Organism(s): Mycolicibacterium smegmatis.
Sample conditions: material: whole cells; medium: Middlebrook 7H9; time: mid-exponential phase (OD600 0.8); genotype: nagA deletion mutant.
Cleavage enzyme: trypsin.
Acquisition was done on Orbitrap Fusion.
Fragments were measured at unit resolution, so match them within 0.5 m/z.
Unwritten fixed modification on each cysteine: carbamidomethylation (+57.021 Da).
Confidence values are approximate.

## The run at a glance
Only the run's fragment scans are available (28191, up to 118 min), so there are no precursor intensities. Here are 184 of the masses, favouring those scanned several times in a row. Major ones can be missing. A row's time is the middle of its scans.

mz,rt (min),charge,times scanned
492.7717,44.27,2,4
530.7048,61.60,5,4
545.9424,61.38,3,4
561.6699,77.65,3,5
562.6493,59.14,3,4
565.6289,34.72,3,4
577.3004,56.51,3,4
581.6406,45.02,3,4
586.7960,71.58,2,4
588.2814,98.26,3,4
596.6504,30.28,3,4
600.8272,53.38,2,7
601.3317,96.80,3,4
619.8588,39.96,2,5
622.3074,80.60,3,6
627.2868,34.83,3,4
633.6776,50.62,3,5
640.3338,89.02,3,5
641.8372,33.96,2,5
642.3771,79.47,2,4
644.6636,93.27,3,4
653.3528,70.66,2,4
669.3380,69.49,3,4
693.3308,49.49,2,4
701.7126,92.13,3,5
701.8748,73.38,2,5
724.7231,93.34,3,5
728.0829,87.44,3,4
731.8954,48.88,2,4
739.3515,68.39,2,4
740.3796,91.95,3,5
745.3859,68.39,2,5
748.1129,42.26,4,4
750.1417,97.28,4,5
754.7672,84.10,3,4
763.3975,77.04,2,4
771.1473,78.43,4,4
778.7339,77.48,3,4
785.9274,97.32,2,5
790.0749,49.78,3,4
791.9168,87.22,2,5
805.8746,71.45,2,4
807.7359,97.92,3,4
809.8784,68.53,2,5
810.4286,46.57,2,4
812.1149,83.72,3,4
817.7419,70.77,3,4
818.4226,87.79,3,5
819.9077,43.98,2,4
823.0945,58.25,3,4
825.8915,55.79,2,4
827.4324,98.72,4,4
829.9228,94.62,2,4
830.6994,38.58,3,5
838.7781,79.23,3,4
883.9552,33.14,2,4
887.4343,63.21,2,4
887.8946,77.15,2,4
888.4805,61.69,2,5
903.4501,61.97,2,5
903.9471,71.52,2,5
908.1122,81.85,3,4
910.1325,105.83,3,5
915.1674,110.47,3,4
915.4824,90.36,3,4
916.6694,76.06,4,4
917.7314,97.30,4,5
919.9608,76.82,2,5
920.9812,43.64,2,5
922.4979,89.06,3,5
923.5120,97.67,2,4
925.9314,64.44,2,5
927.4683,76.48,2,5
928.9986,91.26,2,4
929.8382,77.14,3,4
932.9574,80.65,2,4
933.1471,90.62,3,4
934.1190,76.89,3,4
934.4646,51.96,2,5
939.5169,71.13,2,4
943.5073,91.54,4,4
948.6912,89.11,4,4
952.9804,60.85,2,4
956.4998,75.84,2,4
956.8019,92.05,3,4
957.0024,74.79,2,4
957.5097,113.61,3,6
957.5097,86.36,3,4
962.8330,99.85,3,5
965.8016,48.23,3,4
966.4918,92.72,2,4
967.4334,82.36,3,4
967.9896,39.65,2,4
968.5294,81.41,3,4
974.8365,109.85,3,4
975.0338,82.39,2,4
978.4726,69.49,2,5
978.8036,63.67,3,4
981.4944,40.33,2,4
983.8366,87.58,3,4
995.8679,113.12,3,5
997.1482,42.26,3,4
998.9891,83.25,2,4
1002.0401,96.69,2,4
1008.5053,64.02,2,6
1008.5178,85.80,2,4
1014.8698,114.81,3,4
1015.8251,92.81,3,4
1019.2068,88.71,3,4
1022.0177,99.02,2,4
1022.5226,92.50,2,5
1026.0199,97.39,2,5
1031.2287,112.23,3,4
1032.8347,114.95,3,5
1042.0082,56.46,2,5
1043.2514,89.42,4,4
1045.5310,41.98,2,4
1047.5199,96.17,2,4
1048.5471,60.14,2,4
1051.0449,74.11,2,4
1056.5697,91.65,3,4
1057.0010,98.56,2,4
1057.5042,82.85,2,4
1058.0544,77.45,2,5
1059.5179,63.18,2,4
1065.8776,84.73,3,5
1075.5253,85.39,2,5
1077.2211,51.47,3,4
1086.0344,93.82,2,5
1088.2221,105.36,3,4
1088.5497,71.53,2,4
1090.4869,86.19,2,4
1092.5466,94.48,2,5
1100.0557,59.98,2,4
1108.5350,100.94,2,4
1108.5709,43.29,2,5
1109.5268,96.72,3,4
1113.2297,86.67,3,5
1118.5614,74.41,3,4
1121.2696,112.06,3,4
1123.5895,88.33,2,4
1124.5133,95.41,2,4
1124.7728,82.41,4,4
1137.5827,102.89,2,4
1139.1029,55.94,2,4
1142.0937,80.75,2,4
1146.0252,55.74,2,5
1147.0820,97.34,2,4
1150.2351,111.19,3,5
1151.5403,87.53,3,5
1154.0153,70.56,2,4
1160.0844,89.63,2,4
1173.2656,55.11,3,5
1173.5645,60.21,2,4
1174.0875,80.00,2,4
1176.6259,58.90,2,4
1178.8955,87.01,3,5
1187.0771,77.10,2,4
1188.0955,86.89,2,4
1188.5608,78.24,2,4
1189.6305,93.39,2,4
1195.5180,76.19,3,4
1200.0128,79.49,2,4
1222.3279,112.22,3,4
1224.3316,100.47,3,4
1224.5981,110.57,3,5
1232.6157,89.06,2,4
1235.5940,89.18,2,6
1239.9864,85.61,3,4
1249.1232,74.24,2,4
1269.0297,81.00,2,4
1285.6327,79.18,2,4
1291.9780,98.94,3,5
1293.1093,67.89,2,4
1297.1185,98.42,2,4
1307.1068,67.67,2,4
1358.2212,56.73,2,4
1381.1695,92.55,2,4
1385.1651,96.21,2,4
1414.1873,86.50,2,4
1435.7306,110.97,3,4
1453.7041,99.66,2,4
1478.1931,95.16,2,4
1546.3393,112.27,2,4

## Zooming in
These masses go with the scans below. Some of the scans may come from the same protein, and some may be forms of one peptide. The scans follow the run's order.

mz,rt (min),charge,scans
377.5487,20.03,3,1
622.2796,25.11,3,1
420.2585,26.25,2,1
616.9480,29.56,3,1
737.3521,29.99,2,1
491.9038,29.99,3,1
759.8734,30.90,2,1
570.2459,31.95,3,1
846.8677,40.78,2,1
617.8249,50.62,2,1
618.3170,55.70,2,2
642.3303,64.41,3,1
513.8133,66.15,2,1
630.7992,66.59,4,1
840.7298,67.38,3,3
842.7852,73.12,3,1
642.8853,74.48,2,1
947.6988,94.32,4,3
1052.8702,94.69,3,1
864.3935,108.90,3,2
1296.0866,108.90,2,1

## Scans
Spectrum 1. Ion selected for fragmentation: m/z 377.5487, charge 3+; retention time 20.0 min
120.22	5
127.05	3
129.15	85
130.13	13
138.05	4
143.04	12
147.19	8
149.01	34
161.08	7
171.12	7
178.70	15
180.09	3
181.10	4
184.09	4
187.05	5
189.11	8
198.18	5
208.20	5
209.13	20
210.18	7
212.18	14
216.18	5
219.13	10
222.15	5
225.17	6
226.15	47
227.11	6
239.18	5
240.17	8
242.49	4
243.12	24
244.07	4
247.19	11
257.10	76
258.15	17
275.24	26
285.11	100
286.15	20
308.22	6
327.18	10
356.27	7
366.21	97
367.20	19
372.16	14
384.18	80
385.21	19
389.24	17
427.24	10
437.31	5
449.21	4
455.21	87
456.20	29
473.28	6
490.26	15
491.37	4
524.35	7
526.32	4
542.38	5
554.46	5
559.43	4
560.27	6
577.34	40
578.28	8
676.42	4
Best match: HFVAVSTNKK
P(correct): 99%
Peak assignments: [(285.11, "b2+"), (366.21, "b3-H2O+"), (455.21, "b4+"), (129.15, "y1-H2O+"), (384.18, "b3+"), (257.10, "a2+"), (226.15, "y6+++"), (577.34, "y5+"), (456.20, "b4+ iso1"), (275.24, "y2+"), (367.20, "b3-H2O+ iso1"), (385.21, "b3+ iso1"), (389.24, "y3+"), (490.26, "y4+"), (372.16, "y3-NH3+ or b7++"), (143.04, "b2++"), (427.24, "a4+"), (578.28, "y5+ iso1"), (147.19, "y1+"), (356.27, "a3+"), (473.28, "y4-NH3+"), (491.37, "y4+ iso1"), (676.42, "y6+")]

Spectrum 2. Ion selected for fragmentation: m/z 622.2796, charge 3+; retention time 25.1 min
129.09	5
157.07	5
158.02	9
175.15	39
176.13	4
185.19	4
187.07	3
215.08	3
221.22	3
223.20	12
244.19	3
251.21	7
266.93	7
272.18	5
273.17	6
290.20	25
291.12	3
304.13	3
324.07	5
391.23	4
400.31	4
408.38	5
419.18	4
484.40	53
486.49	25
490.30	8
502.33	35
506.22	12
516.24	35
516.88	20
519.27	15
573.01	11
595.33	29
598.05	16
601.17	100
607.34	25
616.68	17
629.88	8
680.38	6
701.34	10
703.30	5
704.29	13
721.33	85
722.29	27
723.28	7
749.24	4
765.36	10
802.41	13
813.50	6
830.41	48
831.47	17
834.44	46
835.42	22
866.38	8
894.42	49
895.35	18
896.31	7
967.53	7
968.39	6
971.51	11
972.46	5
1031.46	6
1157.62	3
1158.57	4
Best match: RDAM(ox)FAGEHINTSEDR
P(correct): 99%
Peak assignments: [(721.33, "y6+"), (894.42, "b8+"), (834.44, "y7+"), (175.15, "y1+"), (516.24, "b9++"), (722.29, "y6+ iso1"), (486.49, "y8++"), (290.20, "y2+"), (607.34, "y5+"), (835.42, "y7+ iso1"), (895.35, "b8+ iso1"), (616.68, "parent-H2O+++"), (704.29, "y6-NH3+"), (506.22, "y4+"), (573.01, "b10++"), (971.51, "y8+"), (765.36, "b7+"), (629.88, "b11++"), (490.30, "b4+"), (273.17, "y2-NH3+"), (1031.46, "b9+"), (157.07, "y1-H2O+"), (703.30, "y6-H2O+"), (129.09, "a1+"), (972.46, "y8+ iso1"), (419.18, "y3+"), (1157.62, "y10+"), (244.19, "a2+")]

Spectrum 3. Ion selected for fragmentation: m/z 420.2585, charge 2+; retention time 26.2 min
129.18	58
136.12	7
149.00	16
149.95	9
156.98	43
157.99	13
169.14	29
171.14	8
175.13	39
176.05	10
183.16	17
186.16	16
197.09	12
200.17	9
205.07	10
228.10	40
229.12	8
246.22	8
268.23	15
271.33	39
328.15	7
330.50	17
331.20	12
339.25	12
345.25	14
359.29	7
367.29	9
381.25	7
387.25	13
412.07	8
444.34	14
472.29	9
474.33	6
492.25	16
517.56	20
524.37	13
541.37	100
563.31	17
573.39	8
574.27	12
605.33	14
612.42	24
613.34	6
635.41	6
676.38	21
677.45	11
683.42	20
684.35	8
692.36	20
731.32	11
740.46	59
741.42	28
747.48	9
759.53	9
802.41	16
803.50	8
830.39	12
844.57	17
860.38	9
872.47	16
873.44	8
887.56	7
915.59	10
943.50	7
Best match: VGAAPVAVR
P(correct): 99%
Peak assignments: [(541.37, "y5+"), (740.46, "y8+"), (129.18, "a2+"), (156.98, "b2+"), (228.10, "b3+"), (175.13, "y1+"), (271.33, "y5++"), (741.42, "y8+ iso1"), (612.42, "y6+"), (683.42, "y7+"), (345.25, "y3+"), (444.34, "y4+"), (524.37, "y5-NH3+"), (200.17, "a3+"), (684.35, "y7+ iso1"), (328.15, "y3-NH3+"), (613.34, "y6+ iso1")]

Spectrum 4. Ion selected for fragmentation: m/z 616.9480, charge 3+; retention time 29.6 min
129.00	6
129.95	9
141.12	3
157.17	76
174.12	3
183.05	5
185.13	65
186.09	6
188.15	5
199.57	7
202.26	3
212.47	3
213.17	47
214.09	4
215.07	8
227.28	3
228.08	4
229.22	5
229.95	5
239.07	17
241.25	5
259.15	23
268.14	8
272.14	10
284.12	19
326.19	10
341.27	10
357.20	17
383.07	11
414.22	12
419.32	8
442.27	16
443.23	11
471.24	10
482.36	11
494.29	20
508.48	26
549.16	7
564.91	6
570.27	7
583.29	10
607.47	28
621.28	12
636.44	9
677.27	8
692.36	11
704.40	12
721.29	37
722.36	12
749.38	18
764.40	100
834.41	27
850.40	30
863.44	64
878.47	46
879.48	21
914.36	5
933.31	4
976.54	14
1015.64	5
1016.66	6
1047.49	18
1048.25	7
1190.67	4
Compared with scan 2, this peptide measures about 15.99 Da lighter. Shared peaks include scan 2's y3+, y6+ and y7+. Shifted by that mass, divided by the ion's charge: scan 2's b7+ to 749.38, b8+ to 878.47, b9+ to 1015.64, b9++ to 508.48.
Best match: RDAMFAGEHINTSEDR
P(correct): 99%
Peak assignments: [(157.17, "y1-H2O+"), (878.47, "b8+"), (721.29, "y6+"), (834.41, "y7+"), (508.48, "b9++"), (879.48, "b8+ iso1"), (749.38, "b7+"), (704.40, "y6-NH3+"), (722.36, "y6+ iso1"), (621.28, "b5+"), (692.36, "b6+"), (326.19, "b3-NH3+"), (272.14, "b2+"), (419.32, "y3+"), (570.27, "y10-H2O++"), (1015.64, "b9+")]

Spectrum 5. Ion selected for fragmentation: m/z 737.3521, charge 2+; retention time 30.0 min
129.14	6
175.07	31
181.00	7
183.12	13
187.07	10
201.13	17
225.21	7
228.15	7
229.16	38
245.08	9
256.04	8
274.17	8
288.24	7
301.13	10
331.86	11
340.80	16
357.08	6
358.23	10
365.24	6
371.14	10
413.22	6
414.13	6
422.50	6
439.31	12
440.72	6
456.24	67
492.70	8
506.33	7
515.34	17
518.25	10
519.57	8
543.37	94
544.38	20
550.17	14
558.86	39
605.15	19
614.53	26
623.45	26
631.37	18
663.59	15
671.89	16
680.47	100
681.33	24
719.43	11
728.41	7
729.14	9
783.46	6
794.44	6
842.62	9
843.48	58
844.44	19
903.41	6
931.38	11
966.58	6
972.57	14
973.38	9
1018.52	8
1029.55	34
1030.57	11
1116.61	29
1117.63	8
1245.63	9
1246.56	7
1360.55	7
Best match: LDESGEYHSPALR
P(correct): 99%
Peak assignments: [(680.47, "y6+"), (543.37, "y5+"), (456.24, "y4+"), (843.48, "y7+"), (558.86, "y10++"), (229.16, "b2+"), (1029.55, "y9+"), (175.07, "y1+"), (1116.61, "y10+"), (623.45, "y11++"), (614.53, "y11-H2O++"), (681.33, "y6+ iso1"), (544.38, "y5+ iso1"), (844.44, "y7+ iso1"), (631.37, "b6+"), (201.13, "a2+"), (515.34, "y9++"), (340.80, "y6++"), (671.89, "y12-H2O++"), (972.57, "y8+"), (439.31, "y4-NH3+"), (1030.57, "y9+ iso1"), (931.38, "b8+"), (331.86, "y6-H2O++"), (358.23, "b3+"), (1245.63, "y11+"), (973.38, "y8+ iso1"), (1018.52, "b9+"), (1117.63, "y10+ iso1"), (728.41, "parent-H2O++"), (506.33, "y9-H2O++"), (1360.55, "y12+"), (1246.56, "y11+ iso1"), (288.24, "y2+"), (903.41, "a8+"), (413.22, "y7-H2O++"), (422.50, "y7++"), (794.44, "b7+")]

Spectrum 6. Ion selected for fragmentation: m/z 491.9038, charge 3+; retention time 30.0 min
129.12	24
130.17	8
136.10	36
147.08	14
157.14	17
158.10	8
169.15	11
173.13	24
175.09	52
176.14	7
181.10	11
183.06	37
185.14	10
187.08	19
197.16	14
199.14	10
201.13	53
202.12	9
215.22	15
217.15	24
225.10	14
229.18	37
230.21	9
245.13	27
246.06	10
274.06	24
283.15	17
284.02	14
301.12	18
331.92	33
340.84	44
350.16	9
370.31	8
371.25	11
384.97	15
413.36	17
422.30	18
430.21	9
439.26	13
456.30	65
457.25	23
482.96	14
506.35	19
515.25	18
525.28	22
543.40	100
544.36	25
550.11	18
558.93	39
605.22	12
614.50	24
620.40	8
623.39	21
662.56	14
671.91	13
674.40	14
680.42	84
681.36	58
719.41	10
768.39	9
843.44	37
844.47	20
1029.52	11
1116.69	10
The same neutral mass as scan 5, in a different charge state and at about the same time. The peaks in common include scan 5's y6++, y7+, y7++, y9+, y9++, y10+, y10++ and y11++.
Best match: LDESGEYHSPALR
P(correct): 99%
Peak assignments: [(543.40, "y5+"), (680.42, "y6+"), (456.30, "y4+"), (201.13, "a2+"), (175.09, "y1+"), (340.84, "y6++"), (558.93, "y10++"), (843.44, "y7+"), (229.18, "b2+"), (136.10, "Y immonium"), (544.36, "y5+ iso1"), (614.50, "y11-H2O++"), (457.25, "y4+ iso1"), (623.39, "y11++"), (844.47, "y7+ iso1"), (422.30, "y7++"), (515.25, "y9++"), (413.36, "y7-H2O++"), (157.14, "y1-H2O+"), (439.26, "y4-NH3+"), (1029.52, "y9+"), (1116.69, "y10+")]

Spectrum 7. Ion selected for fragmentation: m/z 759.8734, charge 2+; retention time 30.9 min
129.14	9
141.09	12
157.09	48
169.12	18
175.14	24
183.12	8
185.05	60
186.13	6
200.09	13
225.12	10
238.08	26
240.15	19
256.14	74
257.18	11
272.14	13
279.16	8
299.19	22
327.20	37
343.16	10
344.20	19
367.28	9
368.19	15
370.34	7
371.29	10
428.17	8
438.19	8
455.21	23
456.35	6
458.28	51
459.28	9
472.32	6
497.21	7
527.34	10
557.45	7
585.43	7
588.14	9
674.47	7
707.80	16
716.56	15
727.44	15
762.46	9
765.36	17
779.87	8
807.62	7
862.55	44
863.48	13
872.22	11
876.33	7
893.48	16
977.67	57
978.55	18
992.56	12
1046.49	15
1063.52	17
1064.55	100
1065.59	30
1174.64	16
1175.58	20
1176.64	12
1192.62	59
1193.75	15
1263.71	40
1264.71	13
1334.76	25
Best match: SPAAQSDTSTDALVR
P(correct): 99%
Peak assignments: [(1064.55, "y10+"), (256.14, "b3+"), (185.05, "b2+"), (1192.62, "y11+"), (977.67, "y9+"), (458.28, "y4+"), (157.09, "a2+"), (862.55, "y8+"), (1263.71, "y12+"), (327.20, "b4+"), (1065.59, "y10+ iso1"), (238.08, "b3-H2O+"), (1334.76, "y13+"), (175.14, "y1+"), (455.21, "b5+"), (299.19, "a4+"), (1175.58, "y11-NH3+"), (978.55, "y9+ iso1"), (1174.64, "y11-H2O+"), (716.56, "y14++"), (1193.75, "y11+ iso1"), (1046.49, "y10-H2O+"), (1264.71, "y12+ iso1"), (863.48, "y8+ iso1"), (1176.64, "y11-NH3+ iso1"), (459.28, "y4+ iso1"), (438.19, "b5-NH3+"), (674.47, "y6+"), (370.34, "y3-NH3+"), (456.35, "b5+ iso1")]

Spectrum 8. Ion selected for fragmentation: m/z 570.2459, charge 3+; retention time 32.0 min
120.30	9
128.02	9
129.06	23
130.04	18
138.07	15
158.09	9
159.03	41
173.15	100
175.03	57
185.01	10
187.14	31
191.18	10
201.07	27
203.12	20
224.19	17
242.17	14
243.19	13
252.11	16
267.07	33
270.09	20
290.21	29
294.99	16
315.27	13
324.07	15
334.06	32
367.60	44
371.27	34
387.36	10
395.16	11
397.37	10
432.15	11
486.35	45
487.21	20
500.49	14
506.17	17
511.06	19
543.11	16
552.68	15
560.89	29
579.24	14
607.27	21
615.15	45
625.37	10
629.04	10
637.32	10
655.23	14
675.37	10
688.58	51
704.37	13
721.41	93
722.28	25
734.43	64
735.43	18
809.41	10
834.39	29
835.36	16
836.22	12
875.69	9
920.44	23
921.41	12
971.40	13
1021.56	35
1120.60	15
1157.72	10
Relative to scan 2, this peptide measures about 156.10 Da lighter. Shared peaks include scan 2's y1+, y2+, y4+, y5+, y6+, y7+, y8+ and y8++. Moved by the same mass: scan 2's b4+ to 334.06 (b3+ here).
Best match: DAM(ox)FAGEHINTSEDR
P(correct): 99%
Peak assignments: [(721.41, "y6+"), (175.03, "y1+"), (688.58, "y12++"), (486.35, "y8++"), (615.15, "y11++"), (367.60, "y9+++"), (159.03, "a2+"), (334.06, "b3+"), (187.14, "b2+"), (290.21, "y2+"), (834.39, "y7+"), (722.28, "y6+ iso1"), (607.27, "y5+"), (506.17, "y4+"), (835.36, "y7+ iso1"), (579.24, "y10++"), (704.37, "y6-NH3+"), (971.40, "y8+"), (158.09, "y1-NH3+"), (120.30, "F immonium")]

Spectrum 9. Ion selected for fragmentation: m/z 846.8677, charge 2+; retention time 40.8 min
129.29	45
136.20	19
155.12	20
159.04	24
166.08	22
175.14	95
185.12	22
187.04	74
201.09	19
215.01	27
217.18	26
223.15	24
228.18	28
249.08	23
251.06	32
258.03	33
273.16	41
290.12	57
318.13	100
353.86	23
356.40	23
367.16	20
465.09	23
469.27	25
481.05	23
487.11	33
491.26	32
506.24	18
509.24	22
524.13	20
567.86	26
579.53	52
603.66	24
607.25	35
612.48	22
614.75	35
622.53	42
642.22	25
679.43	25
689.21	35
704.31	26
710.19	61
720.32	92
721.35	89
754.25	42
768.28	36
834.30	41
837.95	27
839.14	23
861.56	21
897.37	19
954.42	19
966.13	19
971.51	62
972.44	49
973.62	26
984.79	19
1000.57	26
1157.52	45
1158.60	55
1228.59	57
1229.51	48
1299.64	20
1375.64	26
Against scan 8, this peptide measures about 16.00 Da lighter. Shared peaks include scan 8's y1+, y4+, y5+, y6+, y7+, y8+, y10++ and y11++. Moved by the same mass: that scan's b3+ to 318.13.
Best match: DAMFAGEHINTSEDR
P(correct): 99%
Peak assignments: [(318.13, "b3+"), (175.14, "y1+"), (721.35, "y6+"), (187.04, "b2+"), (971.51, "y8+"), (290.12, "y2+ or a3+"), (1228.59, "y11+"), (579.53, "y10++"), (1229.51, "y11+ iso1"), (1157.52, "y10+"), (273.16, "y2-NH3+"), (834.30, "y7+"), (614.75, "y11++"), (607.25, "y5+"), (837.95, "parent-H2O++"), (1375.64, "y12+"), (704.31, "b7-H2O+ or y6-NH3+"), (679.43, "y12-H2O++"), (159.04, "a2+"), (465.09, "b4+"), (954.42, "b9-H2O+ or y8-NH3+"), (506.24, "y4+")]

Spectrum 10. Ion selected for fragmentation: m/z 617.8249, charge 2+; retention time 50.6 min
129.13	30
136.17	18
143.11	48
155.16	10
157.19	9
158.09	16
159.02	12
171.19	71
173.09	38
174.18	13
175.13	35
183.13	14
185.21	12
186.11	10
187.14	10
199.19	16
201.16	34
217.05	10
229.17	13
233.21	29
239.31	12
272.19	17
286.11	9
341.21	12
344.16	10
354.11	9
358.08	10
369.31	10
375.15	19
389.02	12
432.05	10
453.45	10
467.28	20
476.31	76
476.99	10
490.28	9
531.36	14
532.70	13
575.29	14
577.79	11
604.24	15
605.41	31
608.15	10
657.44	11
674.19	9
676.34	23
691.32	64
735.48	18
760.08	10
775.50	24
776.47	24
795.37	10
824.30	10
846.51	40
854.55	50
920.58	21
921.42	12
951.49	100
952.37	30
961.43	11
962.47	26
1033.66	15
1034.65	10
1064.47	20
Best match: AVLPYSNDLSR
P(correct): 99%
Peak assignments: [(951.49, "y8+"), (476.31, "y8++"), (171.19, "b2+"), (691.32, "y6+"), (854.55, "y7+"), (143.11, "a2+"), (175.13, "y1+"), (952.37, "y8+ iso1"), (1064.47, "y9+"), (375.15, "y3+"), (136.17, "Y immonium"), (158.09, "y1-NH3+"), (604.24, "y5+"), (490.28, "y4+"), (157.19, "y1-H2O+")]

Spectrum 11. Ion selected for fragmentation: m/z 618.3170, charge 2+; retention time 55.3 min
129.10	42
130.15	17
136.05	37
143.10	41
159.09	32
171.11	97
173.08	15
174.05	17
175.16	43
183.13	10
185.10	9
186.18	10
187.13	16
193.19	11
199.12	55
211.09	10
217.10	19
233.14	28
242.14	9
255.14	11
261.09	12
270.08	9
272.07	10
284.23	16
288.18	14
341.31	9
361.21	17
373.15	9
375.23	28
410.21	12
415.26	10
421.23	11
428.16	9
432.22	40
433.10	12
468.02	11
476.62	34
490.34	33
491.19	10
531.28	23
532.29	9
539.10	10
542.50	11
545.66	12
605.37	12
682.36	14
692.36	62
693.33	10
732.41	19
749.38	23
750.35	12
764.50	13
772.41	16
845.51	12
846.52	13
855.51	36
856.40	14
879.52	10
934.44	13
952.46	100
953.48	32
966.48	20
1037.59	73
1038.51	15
Against scan 10, this peptide measures about 0.98 Da heavier. The peaks in common include that scan's b2+, y1+, y3+, y4+ and y8++.
Best match: AVLPYSN(deam)DLSR
P(correct): 95%
Peak assignments: [(952.46, "y8+"), (171.11, "b2+"), (692.36, "y6+"), (175.16, "y1+"), (143.10, "a2+"), (136.05, "Y immonium"), (855.51, "y7+"), (476.62, "y8++"), (490.34, "y4+"), (953.48, "y8+ iso1"), (375.23, "y3+"), (284.23, "b3+"), (856.40, "y7+ iso1"), (934.44, "y8-H2O+"), (605.37, "y5+"), (491.19, "y4+ iso1"), (693.33, "y6+ iso1")]

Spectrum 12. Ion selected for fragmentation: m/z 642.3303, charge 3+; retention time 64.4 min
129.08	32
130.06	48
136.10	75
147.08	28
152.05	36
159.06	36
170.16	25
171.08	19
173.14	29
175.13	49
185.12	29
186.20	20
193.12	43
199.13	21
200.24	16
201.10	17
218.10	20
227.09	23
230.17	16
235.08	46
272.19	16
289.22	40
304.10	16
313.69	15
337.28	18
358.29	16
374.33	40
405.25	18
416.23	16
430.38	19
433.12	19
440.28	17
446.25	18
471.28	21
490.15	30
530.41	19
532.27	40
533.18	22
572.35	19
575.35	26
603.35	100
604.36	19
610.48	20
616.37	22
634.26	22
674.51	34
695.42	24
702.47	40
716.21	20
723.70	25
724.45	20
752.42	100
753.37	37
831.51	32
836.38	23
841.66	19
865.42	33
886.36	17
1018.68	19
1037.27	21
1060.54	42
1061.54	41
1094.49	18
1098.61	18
Best match: RLYGIVEGGDLGYVEER
P(correct): 99%
Peak assignments: [(603.35, "b5+"), (752.42, "y6+"), (136.10, "Y immonium"), (175.13, "y1+"), (1060.54, "b10+"), (532.27, "y4+"), (702.47, "b6+"), (753.37, "y6+ iso1"), (865.42, "y7+"), (831.51, "b7+"), (129.08, "a1+"), (575.35, "a5+"), (695.42, "y5+"), (604.36, "b5+ iso1"), (405.25, "a3+"), (1094.49, "y10+"), (304.10, "y2+")]

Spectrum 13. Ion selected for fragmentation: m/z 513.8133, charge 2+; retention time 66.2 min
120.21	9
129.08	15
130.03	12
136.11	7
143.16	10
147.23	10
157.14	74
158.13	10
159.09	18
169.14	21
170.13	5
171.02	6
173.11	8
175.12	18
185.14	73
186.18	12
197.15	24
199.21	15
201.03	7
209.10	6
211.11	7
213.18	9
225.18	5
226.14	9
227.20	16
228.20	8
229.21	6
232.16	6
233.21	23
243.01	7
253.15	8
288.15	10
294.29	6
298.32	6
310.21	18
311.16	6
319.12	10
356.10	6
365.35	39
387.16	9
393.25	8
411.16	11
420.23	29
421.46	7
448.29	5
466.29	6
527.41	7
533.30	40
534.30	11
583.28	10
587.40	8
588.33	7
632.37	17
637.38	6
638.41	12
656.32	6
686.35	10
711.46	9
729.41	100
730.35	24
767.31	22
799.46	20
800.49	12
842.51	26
Best match: ALLPVLTGDK
P(correct): 99%
Peak assignments: [(729.41, "y7+"), (157.14, "a2+"), (185.14, "b2+"), (533.30, "y5+"), (365.35, "y7++"), (420.23, "y4+"), (842.51, "y8+"), (730.35, "y7+ iso1"), (632.37, "y6+"), (129.08, "y1-H2O+"), (534.30, "y5+ iso1"), (319.12, "y3+"), (147.23, "y1+"), (711.46, "y7-H2O+"), (298.32, "b3+")]

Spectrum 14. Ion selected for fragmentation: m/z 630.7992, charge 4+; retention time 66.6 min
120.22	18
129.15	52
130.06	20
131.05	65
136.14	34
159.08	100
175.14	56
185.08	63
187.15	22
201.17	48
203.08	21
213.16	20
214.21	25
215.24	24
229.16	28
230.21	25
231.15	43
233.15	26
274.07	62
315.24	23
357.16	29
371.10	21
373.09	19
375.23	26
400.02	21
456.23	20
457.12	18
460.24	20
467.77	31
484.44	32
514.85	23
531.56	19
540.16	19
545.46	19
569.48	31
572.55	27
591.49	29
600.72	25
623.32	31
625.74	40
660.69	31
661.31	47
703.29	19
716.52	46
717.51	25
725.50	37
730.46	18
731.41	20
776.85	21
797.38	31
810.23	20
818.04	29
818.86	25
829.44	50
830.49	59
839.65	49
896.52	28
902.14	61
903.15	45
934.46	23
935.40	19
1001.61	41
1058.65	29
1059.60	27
Best match: SADITETPAWQALSDHHAEIGDR
P(correct): 99%
Peak assignments: [(131.05, "a2+"), (274.07, "b3+"), (902.14, "y16++"), (175.14, "y1+"), (661.31, "y12++"), (625.74, "y11++"), (569.48, "y15+++"), (467.77, "y8++"), (797.38, "y7+"), (818.04, "y14++"), (1058.65, "y19-H2O++"), (600.72, "b11++"), (934.46, "y8+"), (460.24, "y4+")]

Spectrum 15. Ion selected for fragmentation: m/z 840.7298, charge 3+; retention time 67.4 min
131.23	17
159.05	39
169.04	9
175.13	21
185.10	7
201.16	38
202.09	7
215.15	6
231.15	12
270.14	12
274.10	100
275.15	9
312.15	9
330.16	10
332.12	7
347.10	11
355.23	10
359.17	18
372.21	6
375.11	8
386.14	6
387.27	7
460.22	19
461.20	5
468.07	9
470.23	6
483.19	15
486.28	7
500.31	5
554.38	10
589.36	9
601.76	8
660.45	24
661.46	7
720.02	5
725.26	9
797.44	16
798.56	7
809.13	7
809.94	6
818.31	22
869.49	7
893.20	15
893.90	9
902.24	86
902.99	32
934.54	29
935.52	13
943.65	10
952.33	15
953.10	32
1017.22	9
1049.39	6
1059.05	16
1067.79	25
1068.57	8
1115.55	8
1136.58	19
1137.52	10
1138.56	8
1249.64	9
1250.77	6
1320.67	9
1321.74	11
The same neutral mass as scan 14, at another charge. Recurring here: that scan's b3+, y1+, y4+, y7+, y8+, y14++ and y16++.
Best match: SADITETPAWQALSDHHAEIGDR
P(correct): 99%
Peak assignments: [(274.10, "b3+"), (902.24, "y16++"), (934.54, "y8+"), (1067.79, "y19++"), (660.45, "y6+"), (818.31, "y14++"), (175.13, "y1+"), (1136.58, "y10+"), (460.22, "y4+"), (359.17, "a4+"), (797.44, "y7+"), (952.33, "y17++"), (935.52, "y8+ iso1"), (347.10, "y3+"), (943.65, "y17-H2O++"), (1137.52, "y10+ iso1"), (330.16, "y3-NH3+"), (1017.22, "y18++"), (1320.67, "y12+"), (589.36, "y5+"), (1249.64, "y11+"), (725.26, "y13++ or b20+++"), (601.76, "y16+++"), (798.56, "y7+ iso1"), (661.46, "y6+ iso1"), (387.27, "b4+"), (470.23, "b5-H2O+"), (1049.39, "y9+"), (1250.77, "y11+ iso1"), (461.20, "y4+ iso1")]

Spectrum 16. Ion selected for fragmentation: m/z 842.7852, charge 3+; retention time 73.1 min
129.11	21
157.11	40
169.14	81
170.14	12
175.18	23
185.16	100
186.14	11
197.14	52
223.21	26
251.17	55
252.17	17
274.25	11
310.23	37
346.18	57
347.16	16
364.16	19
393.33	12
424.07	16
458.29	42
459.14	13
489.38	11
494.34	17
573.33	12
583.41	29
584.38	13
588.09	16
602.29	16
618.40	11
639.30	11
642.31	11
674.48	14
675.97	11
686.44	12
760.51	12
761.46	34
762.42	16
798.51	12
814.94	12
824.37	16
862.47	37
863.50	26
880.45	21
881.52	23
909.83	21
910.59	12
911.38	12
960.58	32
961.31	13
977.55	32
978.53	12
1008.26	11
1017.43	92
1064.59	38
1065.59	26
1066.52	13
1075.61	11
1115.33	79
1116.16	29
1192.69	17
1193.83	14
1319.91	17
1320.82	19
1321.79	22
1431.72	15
Against scan 7, this peptide measures about 1007.60 Da heavier. Recurring here: that scan's y1+, y4+, y6+, y8+, y9+ and y10+.
Best match: ALLPVLTGDKSPAAQSDTSTDALVR
P(correct): 99%
Peak assignments: [(185.16, "b2+"), (1017.43, "y20++"), (1115.33, "y22++"), (458.29, "y4+"), (157.11, "y1-H2O+ or a2+"), (1064.59, "y10+"), (862.47, "y8+"), (761.46, "y7+"), (960.58, "y19++"), (977.55, "y9+"), (863.50, "y8+ iso1"), (1065.59, "y10+ iso1"), (175.18, "y1+"), (881.52, "y17++"), (880.45, "b9+"), (494.34, "b5+"), (1192.69, "b12+ or y11+"), (762.42, "y7+ iso1"), (588.09, "b12-H2O++ or y17+++"), (1431.72, "y14+"), (674.48, "y6+"), (459.14, "y4+ iso1"), (573.33, "y5+"), (978.53, "y9+ iso1"), (814.94, "y16-H2O++"), (274.25, "y2+"), (489.38, "y9++")]

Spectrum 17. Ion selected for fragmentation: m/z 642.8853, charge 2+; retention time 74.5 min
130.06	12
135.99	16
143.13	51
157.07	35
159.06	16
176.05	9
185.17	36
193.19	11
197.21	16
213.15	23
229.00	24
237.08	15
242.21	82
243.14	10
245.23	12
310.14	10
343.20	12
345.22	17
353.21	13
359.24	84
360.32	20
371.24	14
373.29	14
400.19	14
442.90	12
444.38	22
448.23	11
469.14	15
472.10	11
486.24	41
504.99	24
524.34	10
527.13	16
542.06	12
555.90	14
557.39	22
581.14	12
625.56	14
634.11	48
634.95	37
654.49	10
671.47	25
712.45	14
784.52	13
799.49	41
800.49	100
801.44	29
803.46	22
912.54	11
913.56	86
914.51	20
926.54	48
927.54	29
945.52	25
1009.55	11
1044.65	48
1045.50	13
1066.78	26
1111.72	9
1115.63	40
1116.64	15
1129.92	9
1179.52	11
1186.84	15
Best match: RTLDLLVDLAR
P(correct): 99%
Peak assignments: [(359.24, "y3+"), (926.54, "b8+"), (634.11, "parent-H2O++"), (486.24, "b4+"), (799.49, "y7+"), (157.07, "y1-H2O+"), (927.54, "b8+ iso1"), (360.32, "y3+ iso1"), (469.14, "b4-NH3+"), (371.24, "b3+"), (712.45, "b6+"), (353.21, "b3-H2O+"), (343.20, "a3+"), (1009.55, "y9-H2O+"), (1111.72, "y10-NH3+")]

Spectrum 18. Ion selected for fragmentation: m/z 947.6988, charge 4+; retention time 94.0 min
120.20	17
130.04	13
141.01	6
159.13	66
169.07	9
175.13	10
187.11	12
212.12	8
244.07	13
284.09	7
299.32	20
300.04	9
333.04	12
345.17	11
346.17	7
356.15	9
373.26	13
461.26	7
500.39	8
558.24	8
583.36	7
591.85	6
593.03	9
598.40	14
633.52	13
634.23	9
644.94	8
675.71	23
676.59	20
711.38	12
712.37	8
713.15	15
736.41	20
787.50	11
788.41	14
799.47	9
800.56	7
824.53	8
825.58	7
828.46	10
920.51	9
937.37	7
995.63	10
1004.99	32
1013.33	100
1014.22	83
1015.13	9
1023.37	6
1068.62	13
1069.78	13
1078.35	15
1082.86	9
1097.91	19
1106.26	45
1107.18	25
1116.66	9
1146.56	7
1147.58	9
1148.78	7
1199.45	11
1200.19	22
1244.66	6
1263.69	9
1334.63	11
Best match: ADGTPVSTDTGEIFWGEPGTNGQHAFYQLLHQGTR
P(correct): 99%
Peak assignments: [(1013.33, "y18++"), (159.13, "W immonium"), (1106.26, "y20++"), (675.71, "y18+++"), (120.20, "F immonium"), (598.40, "y5+"), (244.07, "b3+"), (1068.62, "y19-H2O++"), (187.11, "b2+"), (333.04, "y3+"), (711.38, "y6+"), (1199.45, "y21++ or b34-H2O+++"), (345.17, "b4+"), (175.13, "y1+"), (828.46, "y14++"), (1263.69, "b25++ or y22-H2O++"), (169.07, "b2-H2O+"), (558.24, "y9++"), (824.53, "y7+"), (461.26, "y4+")]

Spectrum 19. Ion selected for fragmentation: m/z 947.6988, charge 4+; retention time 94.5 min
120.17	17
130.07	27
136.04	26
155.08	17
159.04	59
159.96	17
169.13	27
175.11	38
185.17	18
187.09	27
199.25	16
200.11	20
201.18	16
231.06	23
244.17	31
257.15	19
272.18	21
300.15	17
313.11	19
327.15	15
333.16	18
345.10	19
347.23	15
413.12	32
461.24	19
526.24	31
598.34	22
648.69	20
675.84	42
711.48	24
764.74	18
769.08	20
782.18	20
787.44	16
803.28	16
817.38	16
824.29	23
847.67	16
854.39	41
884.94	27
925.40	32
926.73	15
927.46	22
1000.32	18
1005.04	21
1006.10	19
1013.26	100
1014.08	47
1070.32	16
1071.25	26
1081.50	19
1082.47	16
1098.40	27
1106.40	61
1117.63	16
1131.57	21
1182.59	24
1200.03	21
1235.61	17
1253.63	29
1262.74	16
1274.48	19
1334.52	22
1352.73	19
Same precursor as scan 18. Shared peaks include scan 18's y3+, y4+, y5+, y6+, y7+, y18++, y18+++ and y20++.
Best match: ADGTPVSTDTGEIFWGEPGTNGQHAFYQLLHQGTR
P(correct): 90%
Peak assignments: [(1013.26, "y18++"), (1106.40, "y20++"), (159.04, "W immonium"), (675.84, "y18+++"), (175.11, "y1+"), (413.12, "y7++"), (244.17, "b3+"), (187.09, "b2+"), (169.13, "b2-H2O+"), (136.04, "Y immonium"), (711.48, "y6+"), (1182.59, "y32+++"), (824.29, "y7+"), (927.46, "b10-H2O+"), (598.34, "y5+"), (1131.57, "b12+"), (461.24, "y4+"), (345.10, "b4+"), (333.16, "y3+"), (120.17, "F immonium"), (1262.74, "y10+"), (327.15, "b4-H2O+")]

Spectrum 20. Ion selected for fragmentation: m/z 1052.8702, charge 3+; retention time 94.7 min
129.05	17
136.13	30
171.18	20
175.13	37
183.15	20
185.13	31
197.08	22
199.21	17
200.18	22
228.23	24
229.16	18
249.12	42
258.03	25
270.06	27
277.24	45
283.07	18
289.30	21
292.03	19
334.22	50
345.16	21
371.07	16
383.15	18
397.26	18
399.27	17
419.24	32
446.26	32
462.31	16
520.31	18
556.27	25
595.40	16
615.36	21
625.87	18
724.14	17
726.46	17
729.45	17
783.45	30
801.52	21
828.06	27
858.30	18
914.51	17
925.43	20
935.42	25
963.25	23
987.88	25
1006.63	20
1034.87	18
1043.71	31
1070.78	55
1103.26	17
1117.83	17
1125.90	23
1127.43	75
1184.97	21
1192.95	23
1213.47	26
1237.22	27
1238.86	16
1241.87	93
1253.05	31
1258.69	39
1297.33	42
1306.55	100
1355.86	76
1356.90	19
Best match: LYGIVEGGDLGYVEERVDADGGLVPHLSAR
P(correct): 99%
Peak assignments: [(1306.55, "y25++"), (1241.87, "y24++"), (1355.86, "y26++"), (1127.43, "y21++"), (1070.78, "y20++"), (334.22, "b3+"), (277.24, "b2+"), (249.12, "a2+"), (1297.33, "y25-H2O++"), (175.13, "y1+"), (446.26, "y4+"), (419.24, "a4+"), (136.13, "Y immonium"), (1213.47, "y23++"), (228.23, "y2-H2O+"), (1184.97, "y22++"), (925.43, "b17++"), (1006.63, "y10+")]

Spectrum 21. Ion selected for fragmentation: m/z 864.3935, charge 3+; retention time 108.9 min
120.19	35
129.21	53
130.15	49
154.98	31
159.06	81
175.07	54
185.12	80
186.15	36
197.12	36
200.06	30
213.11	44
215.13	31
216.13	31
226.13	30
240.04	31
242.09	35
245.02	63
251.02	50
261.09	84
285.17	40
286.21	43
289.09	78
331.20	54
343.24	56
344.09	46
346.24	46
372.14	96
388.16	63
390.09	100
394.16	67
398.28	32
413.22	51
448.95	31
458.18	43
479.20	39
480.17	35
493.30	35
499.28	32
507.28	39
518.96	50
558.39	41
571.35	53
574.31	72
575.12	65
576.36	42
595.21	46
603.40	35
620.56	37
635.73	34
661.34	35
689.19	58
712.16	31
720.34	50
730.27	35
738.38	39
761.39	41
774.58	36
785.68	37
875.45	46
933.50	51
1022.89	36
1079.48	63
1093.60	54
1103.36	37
Best match: LVDEFGINTDNM(ox)FGFWDWVGGR
P(correct): 99%
Peak assignments: [(159.06, "W immonium"), (185.12, "a2+"), (289.09, "y3+"), (574.31, "y5+"), (1079.48, "y9+"), (388.16, "y4+"), (689.19, "y6+"), (175.07, "y1+"), (875.45, "y7+"), (213.11, "b2+"), (661.34, "b6+")]

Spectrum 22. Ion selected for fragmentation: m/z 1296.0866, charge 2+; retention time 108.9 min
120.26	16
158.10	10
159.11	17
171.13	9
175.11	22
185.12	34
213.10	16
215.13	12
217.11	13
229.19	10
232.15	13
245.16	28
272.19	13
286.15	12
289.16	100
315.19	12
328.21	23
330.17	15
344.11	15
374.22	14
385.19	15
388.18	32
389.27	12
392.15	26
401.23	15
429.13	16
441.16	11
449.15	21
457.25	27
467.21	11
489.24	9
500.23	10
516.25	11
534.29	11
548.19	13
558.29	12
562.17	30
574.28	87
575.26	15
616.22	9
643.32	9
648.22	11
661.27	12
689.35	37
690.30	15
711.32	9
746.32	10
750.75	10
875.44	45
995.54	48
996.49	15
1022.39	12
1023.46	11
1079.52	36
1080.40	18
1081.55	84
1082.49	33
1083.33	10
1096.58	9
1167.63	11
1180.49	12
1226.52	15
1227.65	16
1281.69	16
The same neutral mass as scan 21, at another charge and at about the same time. Recurring here: that scan's b6+, y1+, y3+, y4+, y5+, y6+, y7+ and y9+.
Best match: LVDEFGINTDNM(ox)FGFWDWVGGR
P(correct): 99%
Peak assignments: [(289.16, "y3+"), (574.28, "y5+"), (875.44, "y7+"), (689.35, "y6+"), (1079.52, "y9+"), (185.12, "a2+"), (388.18, "y4+"), (457.25, "b4+"), (328.21, "b3+"), (175.11, "y1+"), (1080.40, "y9+ iso1"), (159.11, "W immonium"), (213.10, "b2+"), (1226.52, "y10+"), (575.26, "y5+ iso1"), (690.30, "y6+ iso1"), (232.15, "y2+"), (661.27, "b6+"), (1022.39, "y8+"), (389.27, "y4+ iso1"), (215.13, "y2-NH3+"), (158.10, "y1-NH3+"), (746.32, "a7+"), (643.32, "b6-H2O+")]

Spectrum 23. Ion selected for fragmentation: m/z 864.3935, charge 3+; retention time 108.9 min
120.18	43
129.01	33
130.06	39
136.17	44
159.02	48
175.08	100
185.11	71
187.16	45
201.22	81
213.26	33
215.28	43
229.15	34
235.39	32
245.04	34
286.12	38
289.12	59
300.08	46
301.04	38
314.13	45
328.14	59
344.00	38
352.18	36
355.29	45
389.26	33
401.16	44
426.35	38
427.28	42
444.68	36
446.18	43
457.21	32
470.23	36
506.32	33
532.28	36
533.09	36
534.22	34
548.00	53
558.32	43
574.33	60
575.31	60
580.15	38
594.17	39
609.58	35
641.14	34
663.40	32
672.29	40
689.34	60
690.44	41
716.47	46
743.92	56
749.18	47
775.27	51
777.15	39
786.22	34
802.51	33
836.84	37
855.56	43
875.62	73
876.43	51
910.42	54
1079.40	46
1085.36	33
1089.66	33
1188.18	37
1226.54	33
The same precursor as scan 21 and at about the same time. Shared peaks include that scan's y1+, y3+, y5+, y6+ and y9+.
Best match: LVDEFGINTDNM(ox)FGFWDWVGGR
P(correct): 99%
Peak assignments: [(175.08, "y1+"), (185.11, "a2+"), (574.33, "y5+"), (689.34, "y6+"), (328.14, "b3+"), (289.12, "y3+"), (159.02, "W immonium"), (1079.40, "y9+"), (300.08, "a3+"), (120.18, "F immonium"), (1226.54, "y10+"), (457.21, "b4+")]

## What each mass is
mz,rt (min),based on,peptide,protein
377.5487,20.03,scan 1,HFVAVSTNKK,pgi
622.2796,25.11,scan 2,RDAM(ox)FAGEHINTSEDR,pgi
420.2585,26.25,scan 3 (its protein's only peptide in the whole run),VGAAPVAVR,TIGR04338 family metallohydrolase (A0QP00) (rests on one peptide)
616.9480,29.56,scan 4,RDAMFAGEHINTSEDR,pgi
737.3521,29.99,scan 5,LDESGEYHSPALR,MSMEG_5792
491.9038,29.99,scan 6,LDESGEYHSPALR,MSMEG_5792
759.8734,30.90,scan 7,SPAAQSDTSTDALVR,pgi
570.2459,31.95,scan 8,DAM(ox)FAGEHINTSEDR,pgi
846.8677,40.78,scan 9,DAMFAGEHINTSEDR,pgi
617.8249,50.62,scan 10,AVLPYSNDLSR,pgi
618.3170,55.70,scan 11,AVLPYSN(deam)DLSR,pgi
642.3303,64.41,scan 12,RLYGIVEGGDLGYVEER,MSMEG_5792
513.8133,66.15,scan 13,ALLPVLTGDK,pgi
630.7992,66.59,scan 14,SADITETPAWQALSDHHAEIGDR,pgi
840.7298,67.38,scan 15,SADITETPAWQALSDHHAEIGDR,pgi
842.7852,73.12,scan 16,ALLPVLTGDKSPAAQSDTSTDALVR,pgi
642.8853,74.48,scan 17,RTLDLLVDLAR,pgi
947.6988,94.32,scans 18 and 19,ADGTPVSTDTGEIFWGEPGTNGQHAFYQLLHQGTR,pgi
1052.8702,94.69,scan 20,LYGIVEGGDLGYVEERVDADGGLVPHLSAR,MSMEG_5792
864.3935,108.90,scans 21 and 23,LVDEFGINTDNM(ox)FGFWDWVGGR,pgi
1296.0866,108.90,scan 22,LVDEFGINTDNM(ox)FGFWDWVGGR,pgi

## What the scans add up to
- Scans 1, 2, 4, 7, 8, 9, 10, 11, 13, 14, 15, 16, 17, 18, 19, 21, 22 and 23: 11 peptides of Glucose-6-phosphate isomerase (pgi, A0R3N9). These scans cover residues 2-24, 59-69, 77-92, 237-268, 332-342, 361-395 and 515-539 of its 549 residues.
- Scans 5, 6, 12 and 20: 3 peptides of Peroxynitrite isomerase 2 (MSMEG_5792, A0R4D2). These scans cover residues 105-117 and 182-212 of its 218 residues.